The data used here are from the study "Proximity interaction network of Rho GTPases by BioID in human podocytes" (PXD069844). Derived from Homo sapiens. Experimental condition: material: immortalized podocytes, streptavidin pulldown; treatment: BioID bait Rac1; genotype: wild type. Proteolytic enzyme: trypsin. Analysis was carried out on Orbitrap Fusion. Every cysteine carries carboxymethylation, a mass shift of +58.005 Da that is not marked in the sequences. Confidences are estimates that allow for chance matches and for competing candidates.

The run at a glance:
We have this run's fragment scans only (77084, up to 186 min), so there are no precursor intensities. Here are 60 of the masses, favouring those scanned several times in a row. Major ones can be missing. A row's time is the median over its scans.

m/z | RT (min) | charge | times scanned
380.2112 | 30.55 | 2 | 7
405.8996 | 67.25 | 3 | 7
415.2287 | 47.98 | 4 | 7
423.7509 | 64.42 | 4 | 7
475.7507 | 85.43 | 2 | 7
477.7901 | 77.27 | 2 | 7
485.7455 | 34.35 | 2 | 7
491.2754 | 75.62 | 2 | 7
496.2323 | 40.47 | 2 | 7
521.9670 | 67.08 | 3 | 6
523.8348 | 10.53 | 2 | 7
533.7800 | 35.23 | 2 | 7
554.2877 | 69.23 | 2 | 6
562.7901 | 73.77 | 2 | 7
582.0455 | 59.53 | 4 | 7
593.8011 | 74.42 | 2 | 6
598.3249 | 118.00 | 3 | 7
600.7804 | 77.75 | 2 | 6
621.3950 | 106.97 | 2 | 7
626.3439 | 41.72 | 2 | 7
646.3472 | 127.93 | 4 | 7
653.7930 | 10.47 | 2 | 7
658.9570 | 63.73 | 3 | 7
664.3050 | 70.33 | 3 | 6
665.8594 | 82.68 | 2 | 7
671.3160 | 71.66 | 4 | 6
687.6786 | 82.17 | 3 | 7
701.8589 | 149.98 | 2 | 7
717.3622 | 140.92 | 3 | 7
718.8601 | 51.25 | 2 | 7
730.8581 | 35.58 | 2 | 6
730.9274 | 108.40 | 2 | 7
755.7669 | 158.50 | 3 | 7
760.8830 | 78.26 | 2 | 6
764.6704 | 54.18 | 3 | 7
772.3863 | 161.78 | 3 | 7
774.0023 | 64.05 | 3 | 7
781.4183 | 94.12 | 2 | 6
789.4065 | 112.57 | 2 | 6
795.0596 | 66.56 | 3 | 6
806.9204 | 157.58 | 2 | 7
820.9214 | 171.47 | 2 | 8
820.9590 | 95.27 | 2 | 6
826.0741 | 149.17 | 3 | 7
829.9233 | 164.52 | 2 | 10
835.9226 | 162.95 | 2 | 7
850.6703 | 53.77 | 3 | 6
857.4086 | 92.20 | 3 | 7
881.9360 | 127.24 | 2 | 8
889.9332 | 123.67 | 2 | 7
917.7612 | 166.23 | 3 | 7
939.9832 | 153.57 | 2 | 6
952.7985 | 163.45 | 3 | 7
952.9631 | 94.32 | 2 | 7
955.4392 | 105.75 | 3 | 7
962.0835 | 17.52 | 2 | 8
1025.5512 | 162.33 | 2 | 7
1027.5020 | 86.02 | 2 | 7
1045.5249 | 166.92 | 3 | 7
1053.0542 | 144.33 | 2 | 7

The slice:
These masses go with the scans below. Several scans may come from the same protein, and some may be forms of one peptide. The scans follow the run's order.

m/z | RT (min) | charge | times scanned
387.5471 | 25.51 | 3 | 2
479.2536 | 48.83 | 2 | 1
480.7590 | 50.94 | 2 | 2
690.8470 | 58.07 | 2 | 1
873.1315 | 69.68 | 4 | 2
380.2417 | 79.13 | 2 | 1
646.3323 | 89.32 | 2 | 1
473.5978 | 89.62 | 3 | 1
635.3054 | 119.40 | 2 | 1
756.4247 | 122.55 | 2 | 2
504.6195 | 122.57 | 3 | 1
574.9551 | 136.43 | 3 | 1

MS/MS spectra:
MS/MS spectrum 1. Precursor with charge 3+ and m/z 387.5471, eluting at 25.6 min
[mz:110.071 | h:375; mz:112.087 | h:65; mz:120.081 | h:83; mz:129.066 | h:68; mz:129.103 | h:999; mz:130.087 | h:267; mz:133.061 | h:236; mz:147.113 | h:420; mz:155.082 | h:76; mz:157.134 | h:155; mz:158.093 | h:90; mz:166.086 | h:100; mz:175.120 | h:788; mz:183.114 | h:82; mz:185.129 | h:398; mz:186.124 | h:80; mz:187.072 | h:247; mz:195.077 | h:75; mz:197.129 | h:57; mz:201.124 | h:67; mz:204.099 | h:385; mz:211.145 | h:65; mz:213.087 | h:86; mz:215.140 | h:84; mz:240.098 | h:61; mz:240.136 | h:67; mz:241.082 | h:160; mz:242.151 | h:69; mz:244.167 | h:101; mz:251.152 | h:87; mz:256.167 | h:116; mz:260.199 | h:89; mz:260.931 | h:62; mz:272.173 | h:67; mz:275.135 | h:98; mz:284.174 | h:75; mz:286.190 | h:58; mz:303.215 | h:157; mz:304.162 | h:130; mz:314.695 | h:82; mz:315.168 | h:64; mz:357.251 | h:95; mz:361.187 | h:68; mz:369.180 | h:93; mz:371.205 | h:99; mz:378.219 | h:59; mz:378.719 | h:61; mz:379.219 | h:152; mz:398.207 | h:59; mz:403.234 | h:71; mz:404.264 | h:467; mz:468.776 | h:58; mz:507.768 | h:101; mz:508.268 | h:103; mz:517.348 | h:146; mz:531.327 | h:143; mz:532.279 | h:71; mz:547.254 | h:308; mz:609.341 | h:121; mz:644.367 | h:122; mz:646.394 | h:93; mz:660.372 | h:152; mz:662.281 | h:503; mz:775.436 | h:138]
Call: KQEEELTKR, probability 0.99
Protein: UBX domain-containing protein 4 (UBXN4, Q92575)
Fragment annotation: 112.087 immonium R-NH3; 120.081 b2-H2O++; 158.093 y1-NH3+; 175.120 y1+; 240.136 b2-NH3+; 286.190 y2-NH3+; 303.215 y2+; 314.695 y5-H2O++; 369.180 b3-NH3+; 379.219 y6-H2O++; 404.264 y3+; 507.768 y8-H2O++; 508.268 y8-H2O++ 13C; 517.348 y4+; 646.394 y5+; 775.436 y6+

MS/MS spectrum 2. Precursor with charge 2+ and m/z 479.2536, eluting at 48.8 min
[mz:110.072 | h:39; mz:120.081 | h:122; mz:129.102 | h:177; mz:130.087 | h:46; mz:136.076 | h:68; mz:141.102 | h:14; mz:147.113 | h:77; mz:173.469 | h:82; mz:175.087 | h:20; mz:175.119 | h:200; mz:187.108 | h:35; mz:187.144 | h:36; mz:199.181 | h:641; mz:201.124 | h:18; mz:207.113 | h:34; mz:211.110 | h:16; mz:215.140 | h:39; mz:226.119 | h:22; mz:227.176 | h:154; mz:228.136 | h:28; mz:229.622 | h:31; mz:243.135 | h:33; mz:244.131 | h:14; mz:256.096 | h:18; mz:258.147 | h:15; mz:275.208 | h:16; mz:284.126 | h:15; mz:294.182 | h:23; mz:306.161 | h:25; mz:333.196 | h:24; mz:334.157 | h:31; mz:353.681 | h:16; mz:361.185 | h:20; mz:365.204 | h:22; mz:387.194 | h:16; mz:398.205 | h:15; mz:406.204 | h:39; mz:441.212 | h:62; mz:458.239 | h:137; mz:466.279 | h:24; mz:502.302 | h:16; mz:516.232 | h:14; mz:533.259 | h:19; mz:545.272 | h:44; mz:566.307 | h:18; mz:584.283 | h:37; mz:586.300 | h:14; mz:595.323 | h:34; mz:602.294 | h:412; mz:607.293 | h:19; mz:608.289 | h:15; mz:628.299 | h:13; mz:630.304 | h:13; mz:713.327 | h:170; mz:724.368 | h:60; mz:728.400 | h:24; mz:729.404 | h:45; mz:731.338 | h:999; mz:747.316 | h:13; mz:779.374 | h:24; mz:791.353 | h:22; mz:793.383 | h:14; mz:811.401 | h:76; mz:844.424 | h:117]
Call: IIEGSPADR, probability 0.99
Protein: Membrane-associated guanylate kinase, WW and PDZ domain-containing protein 1 (MAGI1, Q96QZ7)
Fragment annotation: 175.119 y1+; 199.181 a2+; 215.140 internal-IE-CO; 227.176 b2+; 229.622 y4++; 243.135 internal-IE; 284.126 internal-PAD; 361.185 y3+; 441.212 y4-NH3+; 458.239 y4+; 545.272 y5+; 584.283 y6-H2O+; 602.294 y6+; 713.327 y7-H2O+; 731.338 y7+; 844.424 y8+

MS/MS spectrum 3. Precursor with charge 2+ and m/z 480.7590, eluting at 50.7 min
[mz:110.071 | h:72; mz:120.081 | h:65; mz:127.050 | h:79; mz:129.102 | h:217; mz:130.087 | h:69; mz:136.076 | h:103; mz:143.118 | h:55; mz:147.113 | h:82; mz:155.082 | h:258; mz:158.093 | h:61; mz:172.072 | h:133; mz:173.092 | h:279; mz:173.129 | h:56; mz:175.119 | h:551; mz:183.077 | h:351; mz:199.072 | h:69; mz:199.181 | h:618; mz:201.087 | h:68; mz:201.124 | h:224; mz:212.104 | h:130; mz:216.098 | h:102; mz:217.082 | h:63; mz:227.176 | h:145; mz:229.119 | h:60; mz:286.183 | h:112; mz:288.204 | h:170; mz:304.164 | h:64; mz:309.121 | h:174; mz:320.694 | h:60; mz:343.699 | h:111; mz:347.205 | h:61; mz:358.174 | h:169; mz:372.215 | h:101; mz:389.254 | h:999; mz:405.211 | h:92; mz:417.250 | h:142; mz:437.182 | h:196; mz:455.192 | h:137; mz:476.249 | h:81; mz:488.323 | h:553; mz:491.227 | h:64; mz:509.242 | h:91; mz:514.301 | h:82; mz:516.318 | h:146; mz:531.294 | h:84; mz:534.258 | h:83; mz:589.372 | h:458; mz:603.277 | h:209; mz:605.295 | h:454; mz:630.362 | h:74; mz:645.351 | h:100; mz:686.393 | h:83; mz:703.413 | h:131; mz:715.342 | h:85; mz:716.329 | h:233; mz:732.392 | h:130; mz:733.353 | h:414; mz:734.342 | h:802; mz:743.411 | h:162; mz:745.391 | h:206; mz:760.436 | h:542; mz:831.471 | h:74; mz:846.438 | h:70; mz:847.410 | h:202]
Call: EAGNTVTLR, probability 0.99
Protein: Membrane-associated guanylate kinase, WW and PDZ domain-containing protein 1 (MAGI1, Q96QZ7)
Fragment annotation: 158.093 y1-NH3+; 173.092 a2+; 175.119 y1+; 183.077 b2-H2O+; 201.087 b2+; 286.183 y5-H2O++; 288.204 y2+; 343.699 y6-NH3++; 389.254 y3+; 455.192 b5-H2O+; 488.323 y4+; 589.372 y5+; 686.393 y6-NH3+; 703.413 y6+; 743.411 y7-NH3+; 760.436 y7+; 831.471 y8+

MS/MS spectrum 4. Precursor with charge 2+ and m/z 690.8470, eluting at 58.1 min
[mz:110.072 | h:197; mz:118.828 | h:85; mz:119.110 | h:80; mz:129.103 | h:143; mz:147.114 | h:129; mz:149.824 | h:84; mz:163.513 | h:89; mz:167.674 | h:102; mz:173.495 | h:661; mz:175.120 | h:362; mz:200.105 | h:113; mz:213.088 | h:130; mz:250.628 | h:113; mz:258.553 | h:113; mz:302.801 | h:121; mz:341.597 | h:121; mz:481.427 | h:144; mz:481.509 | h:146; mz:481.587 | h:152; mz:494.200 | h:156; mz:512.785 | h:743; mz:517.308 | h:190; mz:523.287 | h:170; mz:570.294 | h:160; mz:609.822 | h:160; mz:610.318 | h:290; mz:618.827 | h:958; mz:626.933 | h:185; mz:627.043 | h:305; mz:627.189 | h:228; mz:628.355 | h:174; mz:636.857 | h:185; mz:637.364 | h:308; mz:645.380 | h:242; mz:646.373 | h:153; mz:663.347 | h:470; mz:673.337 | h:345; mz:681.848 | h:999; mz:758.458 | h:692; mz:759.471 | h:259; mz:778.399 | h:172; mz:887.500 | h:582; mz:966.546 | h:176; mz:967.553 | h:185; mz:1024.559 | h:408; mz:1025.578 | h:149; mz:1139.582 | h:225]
Call: GSPDHELQQTIR, probability 0.99
Protein: Membrane-associated guanylate kinase, WW and PDZ domain-containing protein 1 (MAGI1, Q96QZ7)
Fragment annotation: 110.072 immonium H; 175.120 y1+; 213.088 internal-PD; 494.200 b5+; 512.785 y8++; 517.308 y4+; 570.294 y9++; 609.822 y10-H2O++; 610.318 y10-NH3++; 618.827 y10++; 628.355 y5-NH3+; 645.380 y5+; 681.848 p-H2O++; 758.458 y6+; 887.500 y7+; 1024.559 y8+; 1139.582 y9+

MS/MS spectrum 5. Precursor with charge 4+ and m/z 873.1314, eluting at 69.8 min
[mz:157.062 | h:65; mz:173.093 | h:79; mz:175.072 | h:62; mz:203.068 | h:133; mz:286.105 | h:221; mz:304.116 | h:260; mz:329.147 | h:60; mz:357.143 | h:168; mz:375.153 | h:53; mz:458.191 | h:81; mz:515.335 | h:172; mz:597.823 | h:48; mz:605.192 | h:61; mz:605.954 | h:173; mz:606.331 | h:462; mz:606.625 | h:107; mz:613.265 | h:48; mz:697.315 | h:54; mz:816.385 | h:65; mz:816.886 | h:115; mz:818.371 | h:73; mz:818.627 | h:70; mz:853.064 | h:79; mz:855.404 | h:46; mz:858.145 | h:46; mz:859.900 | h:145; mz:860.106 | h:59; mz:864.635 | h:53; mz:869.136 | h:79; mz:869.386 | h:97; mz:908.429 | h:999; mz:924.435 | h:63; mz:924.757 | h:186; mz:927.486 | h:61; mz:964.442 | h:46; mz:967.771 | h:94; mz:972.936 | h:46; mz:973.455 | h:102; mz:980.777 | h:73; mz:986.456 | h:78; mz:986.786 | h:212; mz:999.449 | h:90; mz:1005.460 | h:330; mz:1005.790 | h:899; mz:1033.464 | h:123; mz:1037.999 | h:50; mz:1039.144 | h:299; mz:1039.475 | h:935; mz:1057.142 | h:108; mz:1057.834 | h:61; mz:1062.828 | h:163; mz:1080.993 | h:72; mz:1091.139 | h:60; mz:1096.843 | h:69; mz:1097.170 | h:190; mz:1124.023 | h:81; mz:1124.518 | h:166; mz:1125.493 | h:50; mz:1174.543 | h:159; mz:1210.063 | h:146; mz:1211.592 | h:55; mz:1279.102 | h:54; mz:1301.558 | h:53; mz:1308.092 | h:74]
Call: SDTATGGESAGHATSSQEPSGCSDQRPAEDLNIR, probability 0.90
Protein: UBX domain-containing protein 4 (UBXN4, Q92575)
Fragment annotation: 173.093 internal-TA; 175.072 a2+; 203.068 b2+; 286.105 b3-H2O+; 304.116 b3+; 357.143 b4-H2O+; 375.153 b4+; 458.191 b5-H2O+; 515.335 y4+; 597.823 y10-NH3++; 605.192 internal-PSGCSD; 605.954 y16+++; 606.331 y10++; 613.265 b14-H2O++; 816.385 y14++; 816.886 y14++ 13C; 859.900 y15++; 908.429 y16++; 924.435 y26+++; 927.486 y8+; 964.442 y17-NH3++; 972.936 y17++; 986.456 y28+++; 986.786 y28+++ 13C; 1005.460 y29+++; 1005.790 y29+++ 13C; 1039.144 y30+++; 1039.475 y30+++ 13C; 1062.828 y31+++; 1124.023 y20++; 1124.518 y20++ 13C; 1174.543 y21++; 1210.063 y22++

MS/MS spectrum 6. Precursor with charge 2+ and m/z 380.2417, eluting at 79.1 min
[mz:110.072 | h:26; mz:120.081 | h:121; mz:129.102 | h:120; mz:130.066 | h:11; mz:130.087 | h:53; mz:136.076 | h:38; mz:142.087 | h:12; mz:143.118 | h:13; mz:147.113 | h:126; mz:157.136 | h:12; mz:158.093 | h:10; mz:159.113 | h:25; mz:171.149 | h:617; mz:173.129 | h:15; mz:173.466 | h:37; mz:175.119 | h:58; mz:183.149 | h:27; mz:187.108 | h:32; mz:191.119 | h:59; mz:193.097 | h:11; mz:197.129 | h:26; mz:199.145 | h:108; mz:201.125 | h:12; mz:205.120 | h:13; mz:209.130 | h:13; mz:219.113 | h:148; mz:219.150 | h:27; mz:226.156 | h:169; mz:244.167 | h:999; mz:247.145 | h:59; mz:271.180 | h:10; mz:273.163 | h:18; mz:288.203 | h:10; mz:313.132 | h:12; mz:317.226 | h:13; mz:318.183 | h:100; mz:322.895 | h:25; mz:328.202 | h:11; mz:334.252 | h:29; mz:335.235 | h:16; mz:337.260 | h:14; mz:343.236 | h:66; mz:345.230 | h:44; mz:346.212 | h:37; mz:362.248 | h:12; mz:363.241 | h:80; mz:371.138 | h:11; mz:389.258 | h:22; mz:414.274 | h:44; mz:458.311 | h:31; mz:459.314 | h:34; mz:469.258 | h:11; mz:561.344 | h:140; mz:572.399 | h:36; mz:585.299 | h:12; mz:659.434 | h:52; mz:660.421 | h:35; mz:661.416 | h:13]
Call: VVFAVPK, probability 0.99
Protein: Membrane-associated guanylate kinase, WW and PDZ domain-containing protein 1 (MAGI1, Q96QZ7)
Fragment annotation: 120.081 immonium F; 129.102 y1-H2O+; 130.087 y1-NH3+; 147.113 y1+; 171.149 a2+; 191.119 internal-FA-CO; 197.129 internal-VP; 199.145 b2+; 219.113 internal-FA; 219.150 internal-VF-CO; 226.156 y2-H2O+; 244.167 y2+; 247.145 internal-VF; 318.183 internal-VFA; 328.202 b3-H2O+; 343.236 y3+; 346.212 b3+; 414.274 y4+; 561.344 y5+; 660.421 y6+

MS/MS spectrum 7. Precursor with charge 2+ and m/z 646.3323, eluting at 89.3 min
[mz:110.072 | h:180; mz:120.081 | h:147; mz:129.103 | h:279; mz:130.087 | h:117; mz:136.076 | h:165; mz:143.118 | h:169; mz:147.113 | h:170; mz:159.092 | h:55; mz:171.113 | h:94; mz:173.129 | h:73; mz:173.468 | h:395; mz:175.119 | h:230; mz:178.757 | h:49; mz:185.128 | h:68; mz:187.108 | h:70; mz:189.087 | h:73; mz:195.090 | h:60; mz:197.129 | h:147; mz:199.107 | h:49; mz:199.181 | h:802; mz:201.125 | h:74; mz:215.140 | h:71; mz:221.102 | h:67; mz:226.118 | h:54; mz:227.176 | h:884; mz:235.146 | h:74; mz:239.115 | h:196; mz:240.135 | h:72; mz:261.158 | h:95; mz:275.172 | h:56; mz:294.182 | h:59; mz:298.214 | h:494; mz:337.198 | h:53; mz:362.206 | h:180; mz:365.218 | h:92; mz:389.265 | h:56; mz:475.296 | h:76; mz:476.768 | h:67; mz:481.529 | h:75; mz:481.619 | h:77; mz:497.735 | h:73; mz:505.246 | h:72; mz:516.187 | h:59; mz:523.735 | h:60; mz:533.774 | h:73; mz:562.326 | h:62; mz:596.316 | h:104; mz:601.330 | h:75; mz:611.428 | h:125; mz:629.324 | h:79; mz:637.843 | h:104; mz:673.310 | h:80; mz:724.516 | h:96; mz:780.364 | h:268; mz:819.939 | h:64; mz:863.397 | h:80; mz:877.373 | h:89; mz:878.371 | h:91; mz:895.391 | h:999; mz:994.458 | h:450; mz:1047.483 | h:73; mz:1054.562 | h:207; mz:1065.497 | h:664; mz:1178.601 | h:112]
Call: ILAVN(deam)GCSITNK, probability 0.99
Protein: Membrane-associated guanylate kinase, WW and PDZ domain-containing protein 1 (MAGI1, Q96QZ7)
Fragment annotation: 129.103 y1-H2O+; 130.087 y1-NH3+; 143.118 internal-AV-CO; 147.113 y1+; 171.113 internal-AV; 173.129 internal-SI-CO; 185.128 internal-LA; 197.129 internal-IT-H2O; 199.181 a2+; 201.125 internal-SI; 215.140 internal-IT; 227.176 b2+; 261.158 y2+; 298.214 b3+; 362.206 y3+; 475.296 y4+; 497.735 y9++; 562.326 y5+; 780.364 y7+; 877.373 y8-H2O+; 878.371 y8-NH3+; 895.391 y8+; 994.458 y9+; 1047.483 y10-H2O+; 1065.497 y10+; 1178.601 y11+

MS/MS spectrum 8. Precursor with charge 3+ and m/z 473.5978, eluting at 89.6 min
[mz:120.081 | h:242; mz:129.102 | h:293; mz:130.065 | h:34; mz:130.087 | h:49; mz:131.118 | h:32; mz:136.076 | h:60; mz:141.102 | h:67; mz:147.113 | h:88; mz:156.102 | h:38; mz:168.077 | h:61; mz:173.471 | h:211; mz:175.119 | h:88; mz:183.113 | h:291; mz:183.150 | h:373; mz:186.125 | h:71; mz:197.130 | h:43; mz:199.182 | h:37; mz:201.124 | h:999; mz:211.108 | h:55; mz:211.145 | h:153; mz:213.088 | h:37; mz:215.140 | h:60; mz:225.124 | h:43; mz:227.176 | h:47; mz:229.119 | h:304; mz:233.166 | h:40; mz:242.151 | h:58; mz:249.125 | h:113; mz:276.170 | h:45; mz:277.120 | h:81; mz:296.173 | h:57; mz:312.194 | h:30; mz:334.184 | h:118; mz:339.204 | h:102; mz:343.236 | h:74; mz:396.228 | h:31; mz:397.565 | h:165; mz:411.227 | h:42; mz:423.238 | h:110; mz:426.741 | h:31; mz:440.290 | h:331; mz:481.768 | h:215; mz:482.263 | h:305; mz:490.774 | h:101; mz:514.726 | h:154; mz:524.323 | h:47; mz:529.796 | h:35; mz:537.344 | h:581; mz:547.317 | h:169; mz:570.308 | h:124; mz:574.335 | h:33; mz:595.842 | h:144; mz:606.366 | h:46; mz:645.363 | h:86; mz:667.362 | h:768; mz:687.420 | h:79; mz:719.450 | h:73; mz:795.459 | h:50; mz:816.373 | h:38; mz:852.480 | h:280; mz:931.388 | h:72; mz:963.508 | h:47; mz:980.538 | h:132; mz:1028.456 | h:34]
Call: EVPLQGKPFFTR, probability 0.99
Protein: Membrane-associated guanylate kinase, WW and PDZ domain-containing protein 1 (MAGI1, Q96QZ7)
Fragment annotation: 120.081 immonium F; 175.119 y1+; 183.150 internal-PL-CO; 186.125 internal-GK; 197.130 internal-VP; 201.124 a2+; 211.108 b2-H2O+; 211.145 internal-PL; 229.119 b2+; 242.151 internal-LQ; 249.125 internal-FT; 276.170 y2+; 334.184 y5++; 339.204 internal-PLQ; 396.228 internal-PLQG; 397.565 y10+++; 423.238 y3+; 426.741 y7++; 481.768 y8-H2O++; 482.263 y8-NH3++; 490.774 y8++; 524.323 internal-PLQGK; 547.317 y9++; 570.308 y4+; 595.842 y10++; 667.362 y5+; 795.459 y6+; 852.480 y7+; 963.508 y8-NH3+; 980.538 y8+

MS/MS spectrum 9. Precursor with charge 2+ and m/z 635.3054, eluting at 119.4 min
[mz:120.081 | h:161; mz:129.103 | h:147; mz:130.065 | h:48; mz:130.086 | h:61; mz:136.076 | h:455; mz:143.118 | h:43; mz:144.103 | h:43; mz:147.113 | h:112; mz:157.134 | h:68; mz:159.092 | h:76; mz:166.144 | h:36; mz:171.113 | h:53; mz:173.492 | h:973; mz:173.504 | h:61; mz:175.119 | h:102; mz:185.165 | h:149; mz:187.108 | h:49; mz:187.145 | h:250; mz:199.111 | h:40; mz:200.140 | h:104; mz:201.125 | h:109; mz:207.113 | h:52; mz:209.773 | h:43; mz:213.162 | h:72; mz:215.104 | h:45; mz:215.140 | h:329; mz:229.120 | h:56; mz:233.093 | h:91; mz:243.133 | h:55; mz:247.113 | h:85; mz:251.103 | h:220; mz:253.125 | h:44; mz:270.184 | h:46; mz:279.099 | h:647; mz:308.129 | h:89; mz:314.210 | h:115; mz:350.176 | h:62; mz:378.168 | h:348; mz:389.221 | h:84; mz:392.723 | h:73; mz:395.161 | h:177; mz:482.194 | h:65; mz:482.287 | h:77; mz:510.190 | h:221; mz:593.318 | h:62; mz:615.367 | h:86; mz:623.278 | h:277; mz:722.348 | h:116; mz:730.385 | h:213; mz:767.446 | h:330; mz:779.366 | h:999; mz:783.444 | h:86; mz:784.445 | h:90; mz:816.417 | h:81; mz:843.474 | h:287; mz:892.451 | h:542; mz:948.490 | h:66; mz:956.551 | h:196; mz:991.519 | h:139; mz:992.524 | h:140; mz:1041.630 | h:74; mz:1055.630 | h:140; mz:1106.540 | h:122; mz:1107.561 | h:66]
Call: YDVLGVIDSCK, probability 0.99
Protein: Membrane-associated guanylate kinase, WW and PDZ domain-containing protein 1 (MAGI1, Q96QZ7)
Fragment annotation: 129.103 y1-H2O+; 130.086 y1-NH3+; 136.076 immonium Y; 143.118 internal-LG-CO; 147.113 y1+; 171.113 internal-LG; 185.165 internal-VL-CO; 187.108 internal-DV-CO; 201.125 internal-ID-CO; 213.162 internal-VL; 215.104 internal-DV; 229.120 internal-ID; 251.103 a2+; 270.184 internal-VLG; 279.099 b2+; 308.129 y2+; 350.176 a3+; 378.168 b3+; 395.161 y3+; 510.190 y4+; 623.278 y5+; 722.348 y6+; 779.366 y7+; 892.451 y8+; 991.519 y9+; 992.524 y9+ 13C; 1106.540 y10+

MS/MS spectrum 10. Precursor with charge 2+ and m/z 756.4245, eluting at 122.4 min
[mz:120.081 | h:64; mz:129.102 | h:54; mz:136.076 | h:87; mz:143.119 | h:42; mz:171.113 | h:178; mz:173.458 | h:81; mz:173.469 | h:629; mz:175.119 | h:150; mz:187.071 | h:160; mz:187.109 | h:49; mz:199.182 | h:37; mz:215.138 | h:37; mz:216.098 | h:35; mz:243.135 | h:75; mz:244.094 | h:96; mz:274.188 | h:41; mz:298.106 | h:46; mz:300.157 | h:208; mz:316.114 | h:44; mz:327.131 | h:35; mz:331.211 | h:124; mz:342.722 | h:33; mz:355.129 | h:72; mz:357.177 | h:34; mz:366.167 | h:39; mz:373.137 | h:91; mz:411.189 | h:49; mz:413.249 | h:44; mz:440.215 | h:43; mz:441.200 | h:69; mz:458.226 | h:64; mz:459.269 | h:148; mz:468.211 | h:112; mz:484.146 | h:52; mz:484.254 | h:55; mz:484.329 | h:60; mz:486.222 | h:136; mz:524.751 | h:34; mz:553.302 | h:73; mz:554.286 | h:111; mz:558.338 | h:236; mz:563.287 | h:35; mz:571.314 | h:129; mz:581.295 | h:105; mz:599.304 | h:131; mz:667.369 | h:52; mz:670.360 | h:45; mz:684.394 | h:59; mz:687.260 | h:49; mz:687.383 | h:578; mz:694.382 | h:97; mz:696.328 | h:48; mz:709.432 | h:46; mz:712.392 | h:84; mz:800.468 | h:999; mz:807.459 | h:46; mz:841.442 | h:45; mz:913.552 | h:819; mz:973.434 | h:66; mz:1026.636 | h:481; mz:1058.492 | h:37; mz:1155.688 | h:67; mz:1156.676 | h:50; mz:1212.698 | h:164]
Call: LGEGELLLEVQGVR, probability 0.99
Protein: Membrane-associated guanylate kinase, WW and PDZ domain-containing protein 1 (MAGI1, Q96QZ7)
Fragment annotation: 143.119 a2+; 171.113 b2+; 175.119 y1+; 187.071 internal-GE; 215.138 internal-EL-CO; 243.135 internal-EL; 244.094 internal-GEG; 274.188 y2+; 298.106 internal-EGE-H2O; 300.157 b3+; 316.114 internal-EGE; 331.211 y3+; 357.177 b4+; 373.137 internal-GEGE; 458.226 a5+; 459.269 y4+; 468.211 b5-H2O+; 486.222 b5+; 558.338 y5+; 571.314 a6+; 581.295 b6-H2O+; 599.304 b6+; 670.360 y6-NH3+; 684.394 a7+; 687.383 y6+; 694.382 b7-H2O+; 712.392 b7+; 800.468 y7+; 807.459 b8-H2O+; 913.552 y8+; 1026.636 y9+; 1155.688 y10+; 1212.698 y11+

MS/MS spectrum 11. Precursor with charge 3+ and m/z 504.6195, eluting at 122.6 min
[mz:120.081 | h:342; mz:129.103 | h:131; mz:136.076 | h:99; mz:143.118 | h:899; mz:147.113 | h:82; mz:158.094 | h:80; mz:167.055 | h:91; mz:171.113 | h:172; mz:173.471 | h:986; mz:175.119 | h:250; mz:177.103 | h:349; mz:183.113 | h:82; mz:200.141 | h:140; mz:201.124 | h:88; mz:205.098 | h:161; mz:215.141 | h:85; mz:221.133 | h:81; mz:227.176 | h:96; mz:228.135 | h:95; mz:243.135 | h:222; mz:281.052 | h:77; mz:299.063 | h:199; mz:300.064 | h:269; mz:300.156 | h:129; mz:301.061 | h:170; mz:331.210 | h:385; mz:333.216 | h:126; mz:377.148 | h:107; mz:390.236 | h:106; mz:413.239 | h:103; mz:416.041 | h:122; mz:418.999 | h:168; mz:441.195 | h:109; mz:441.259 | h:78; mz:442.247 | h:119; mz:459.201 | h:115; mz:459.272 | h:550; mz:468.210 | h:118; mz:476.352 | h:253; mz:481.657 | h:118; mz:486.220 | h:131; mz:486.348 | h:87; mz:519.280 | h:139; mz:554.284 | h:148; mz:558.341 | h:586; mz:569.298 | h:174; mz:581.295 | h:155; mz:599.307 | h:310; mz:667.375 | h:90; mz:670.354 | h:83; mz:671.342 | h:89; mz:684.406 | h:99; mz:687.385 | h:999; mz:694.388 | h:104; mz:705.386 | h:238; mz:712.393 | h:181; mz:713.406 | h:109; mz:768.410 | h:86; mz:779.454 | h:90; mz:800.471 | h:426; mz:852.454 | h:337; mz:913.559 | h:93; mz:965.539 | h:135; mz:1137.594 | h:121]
Same neutral mass as scan 10, in a different charge state and at about the same time. Recurring here: that scan's b7+, y1+, y3+, y4+, y5+, y6+, y7+ and y8+.
Call: LGEGELLLEVQGVR, probability 0.99
Protein: Membrane-associated guanylate kinase, WW and PDZ domain-containing protein 1 (MAGI1, Q96QZ7)
Fragment annotation: 143.118 a2+; 158.094 y1-NH3+; 171.113 b2+; 175.119 y1+; 200.141 internal-VQ-CO; 215.141 internal-EL-CO; 227.176 internal-LL; 228.135 internal-VQ; 243.135 internal-EL; 300.156 b3+; 331.210 y3+; 413.239 internal-GELL; 441.259 y4-H2O+; 442.247 y4-NH3+; 459.272 y4+; 468.210 b5-H2O+; 486.220 b5+; 558.341 y5+; 581.295 b6-H2O+; 599.307 b6+; 670.354 y6-NH3+; 687.385 y6+; 694.388 b7-H2O+; 712.393 b7+; 800.471 y7+; 913.559 y8+

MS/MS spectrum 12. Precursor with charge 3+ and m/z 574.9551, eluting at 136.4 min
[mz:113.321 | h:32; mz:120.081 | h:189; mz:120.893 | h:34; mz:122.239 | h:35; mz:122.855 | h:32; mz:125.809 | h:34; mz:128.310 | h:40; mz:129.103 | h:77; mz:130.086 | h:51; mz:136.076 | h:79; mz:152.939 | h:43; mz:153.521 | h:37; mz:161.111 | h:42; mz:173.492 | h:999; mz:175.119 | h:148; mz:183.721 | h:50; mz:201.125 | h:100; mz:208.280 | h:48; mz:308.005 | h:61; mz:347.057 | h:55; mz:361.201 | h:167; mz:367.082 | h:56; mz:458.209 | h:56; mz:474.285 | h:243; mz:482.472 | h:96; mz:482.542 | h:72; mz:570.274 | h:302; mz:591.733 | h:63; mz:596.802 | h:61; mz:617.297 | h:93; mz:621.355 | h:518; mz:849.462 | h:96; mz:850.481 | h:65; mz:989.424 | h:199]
Call: LPDYQEQDIFLWR, probability 0.50; else IPDYQEQDIFLWR, probability 0.50
Mass alone cannot separate the I and L versions.
Protein: Membrane-associated guanylate kinase, WW and PDZ domain-containing protein 1 (MAGI1, Q96QZ7)
Fragment annotation, assuming the first: 120.081 immonium F; 136.076 immonium Y; 175.119 y1+; 361.201 y2+; 474.285 y3+; 617.297 b5+; 621.355 y4+; 849.462 y6+; 989.424 b8+

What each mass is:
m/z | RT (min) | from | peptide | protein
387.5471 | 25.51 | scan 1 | KQEEELTKR | UBXN4
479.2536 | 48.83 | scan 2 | IIEGSPADR | MAGI1
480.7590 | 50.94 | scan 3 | EAGNTVTLR | MAGI1
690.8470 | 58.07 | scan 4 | GSPDHELQQTIR | MAGI1
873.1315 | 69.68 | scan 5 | SDTATGGESAGHATSSQEPSGCSDQRPAEDLNIR | UBXN4
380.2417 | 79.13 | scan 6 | VVFAVPK | MAGI1
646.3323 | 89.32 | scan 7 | ILAVN(deam)GCSITNK | MAGI1
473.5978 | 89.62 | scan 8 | EVPLQGKPFFTR | MAGI1
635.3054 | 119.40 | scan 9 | YDVLGVIDSCK | MAGI1
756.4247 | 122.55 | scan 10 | LGEGELLLEVQGVR | MAGI1
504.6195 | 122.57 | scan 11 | LGEGELLLEVQGVR | MAGI1
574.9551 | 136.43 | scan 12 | LPDYQEQDIFLWR (I or L uncertain) | MAGI1

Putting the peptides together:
- Scans 1 and 5: 2 peptides of UBX domain-containing protein 4 (UBXN4, Q92575). These scans cover residues 165-198 and 241-249 of its 508 residues.
- Scans 2, 3, 4, 6, 7, 8, 9, 10, 11 and 12: 9 peptides of Membrane-associated guanylate kinase, WW and PDZ domain-containing protein 1 (MAGI1, Q96QZ7). These scans cover residues 64-77, 84-94, 123-134, 450-461, 834-846, 925-931, 1041-1049, 1059-1070 and 1081-1089 of its 1491 residues.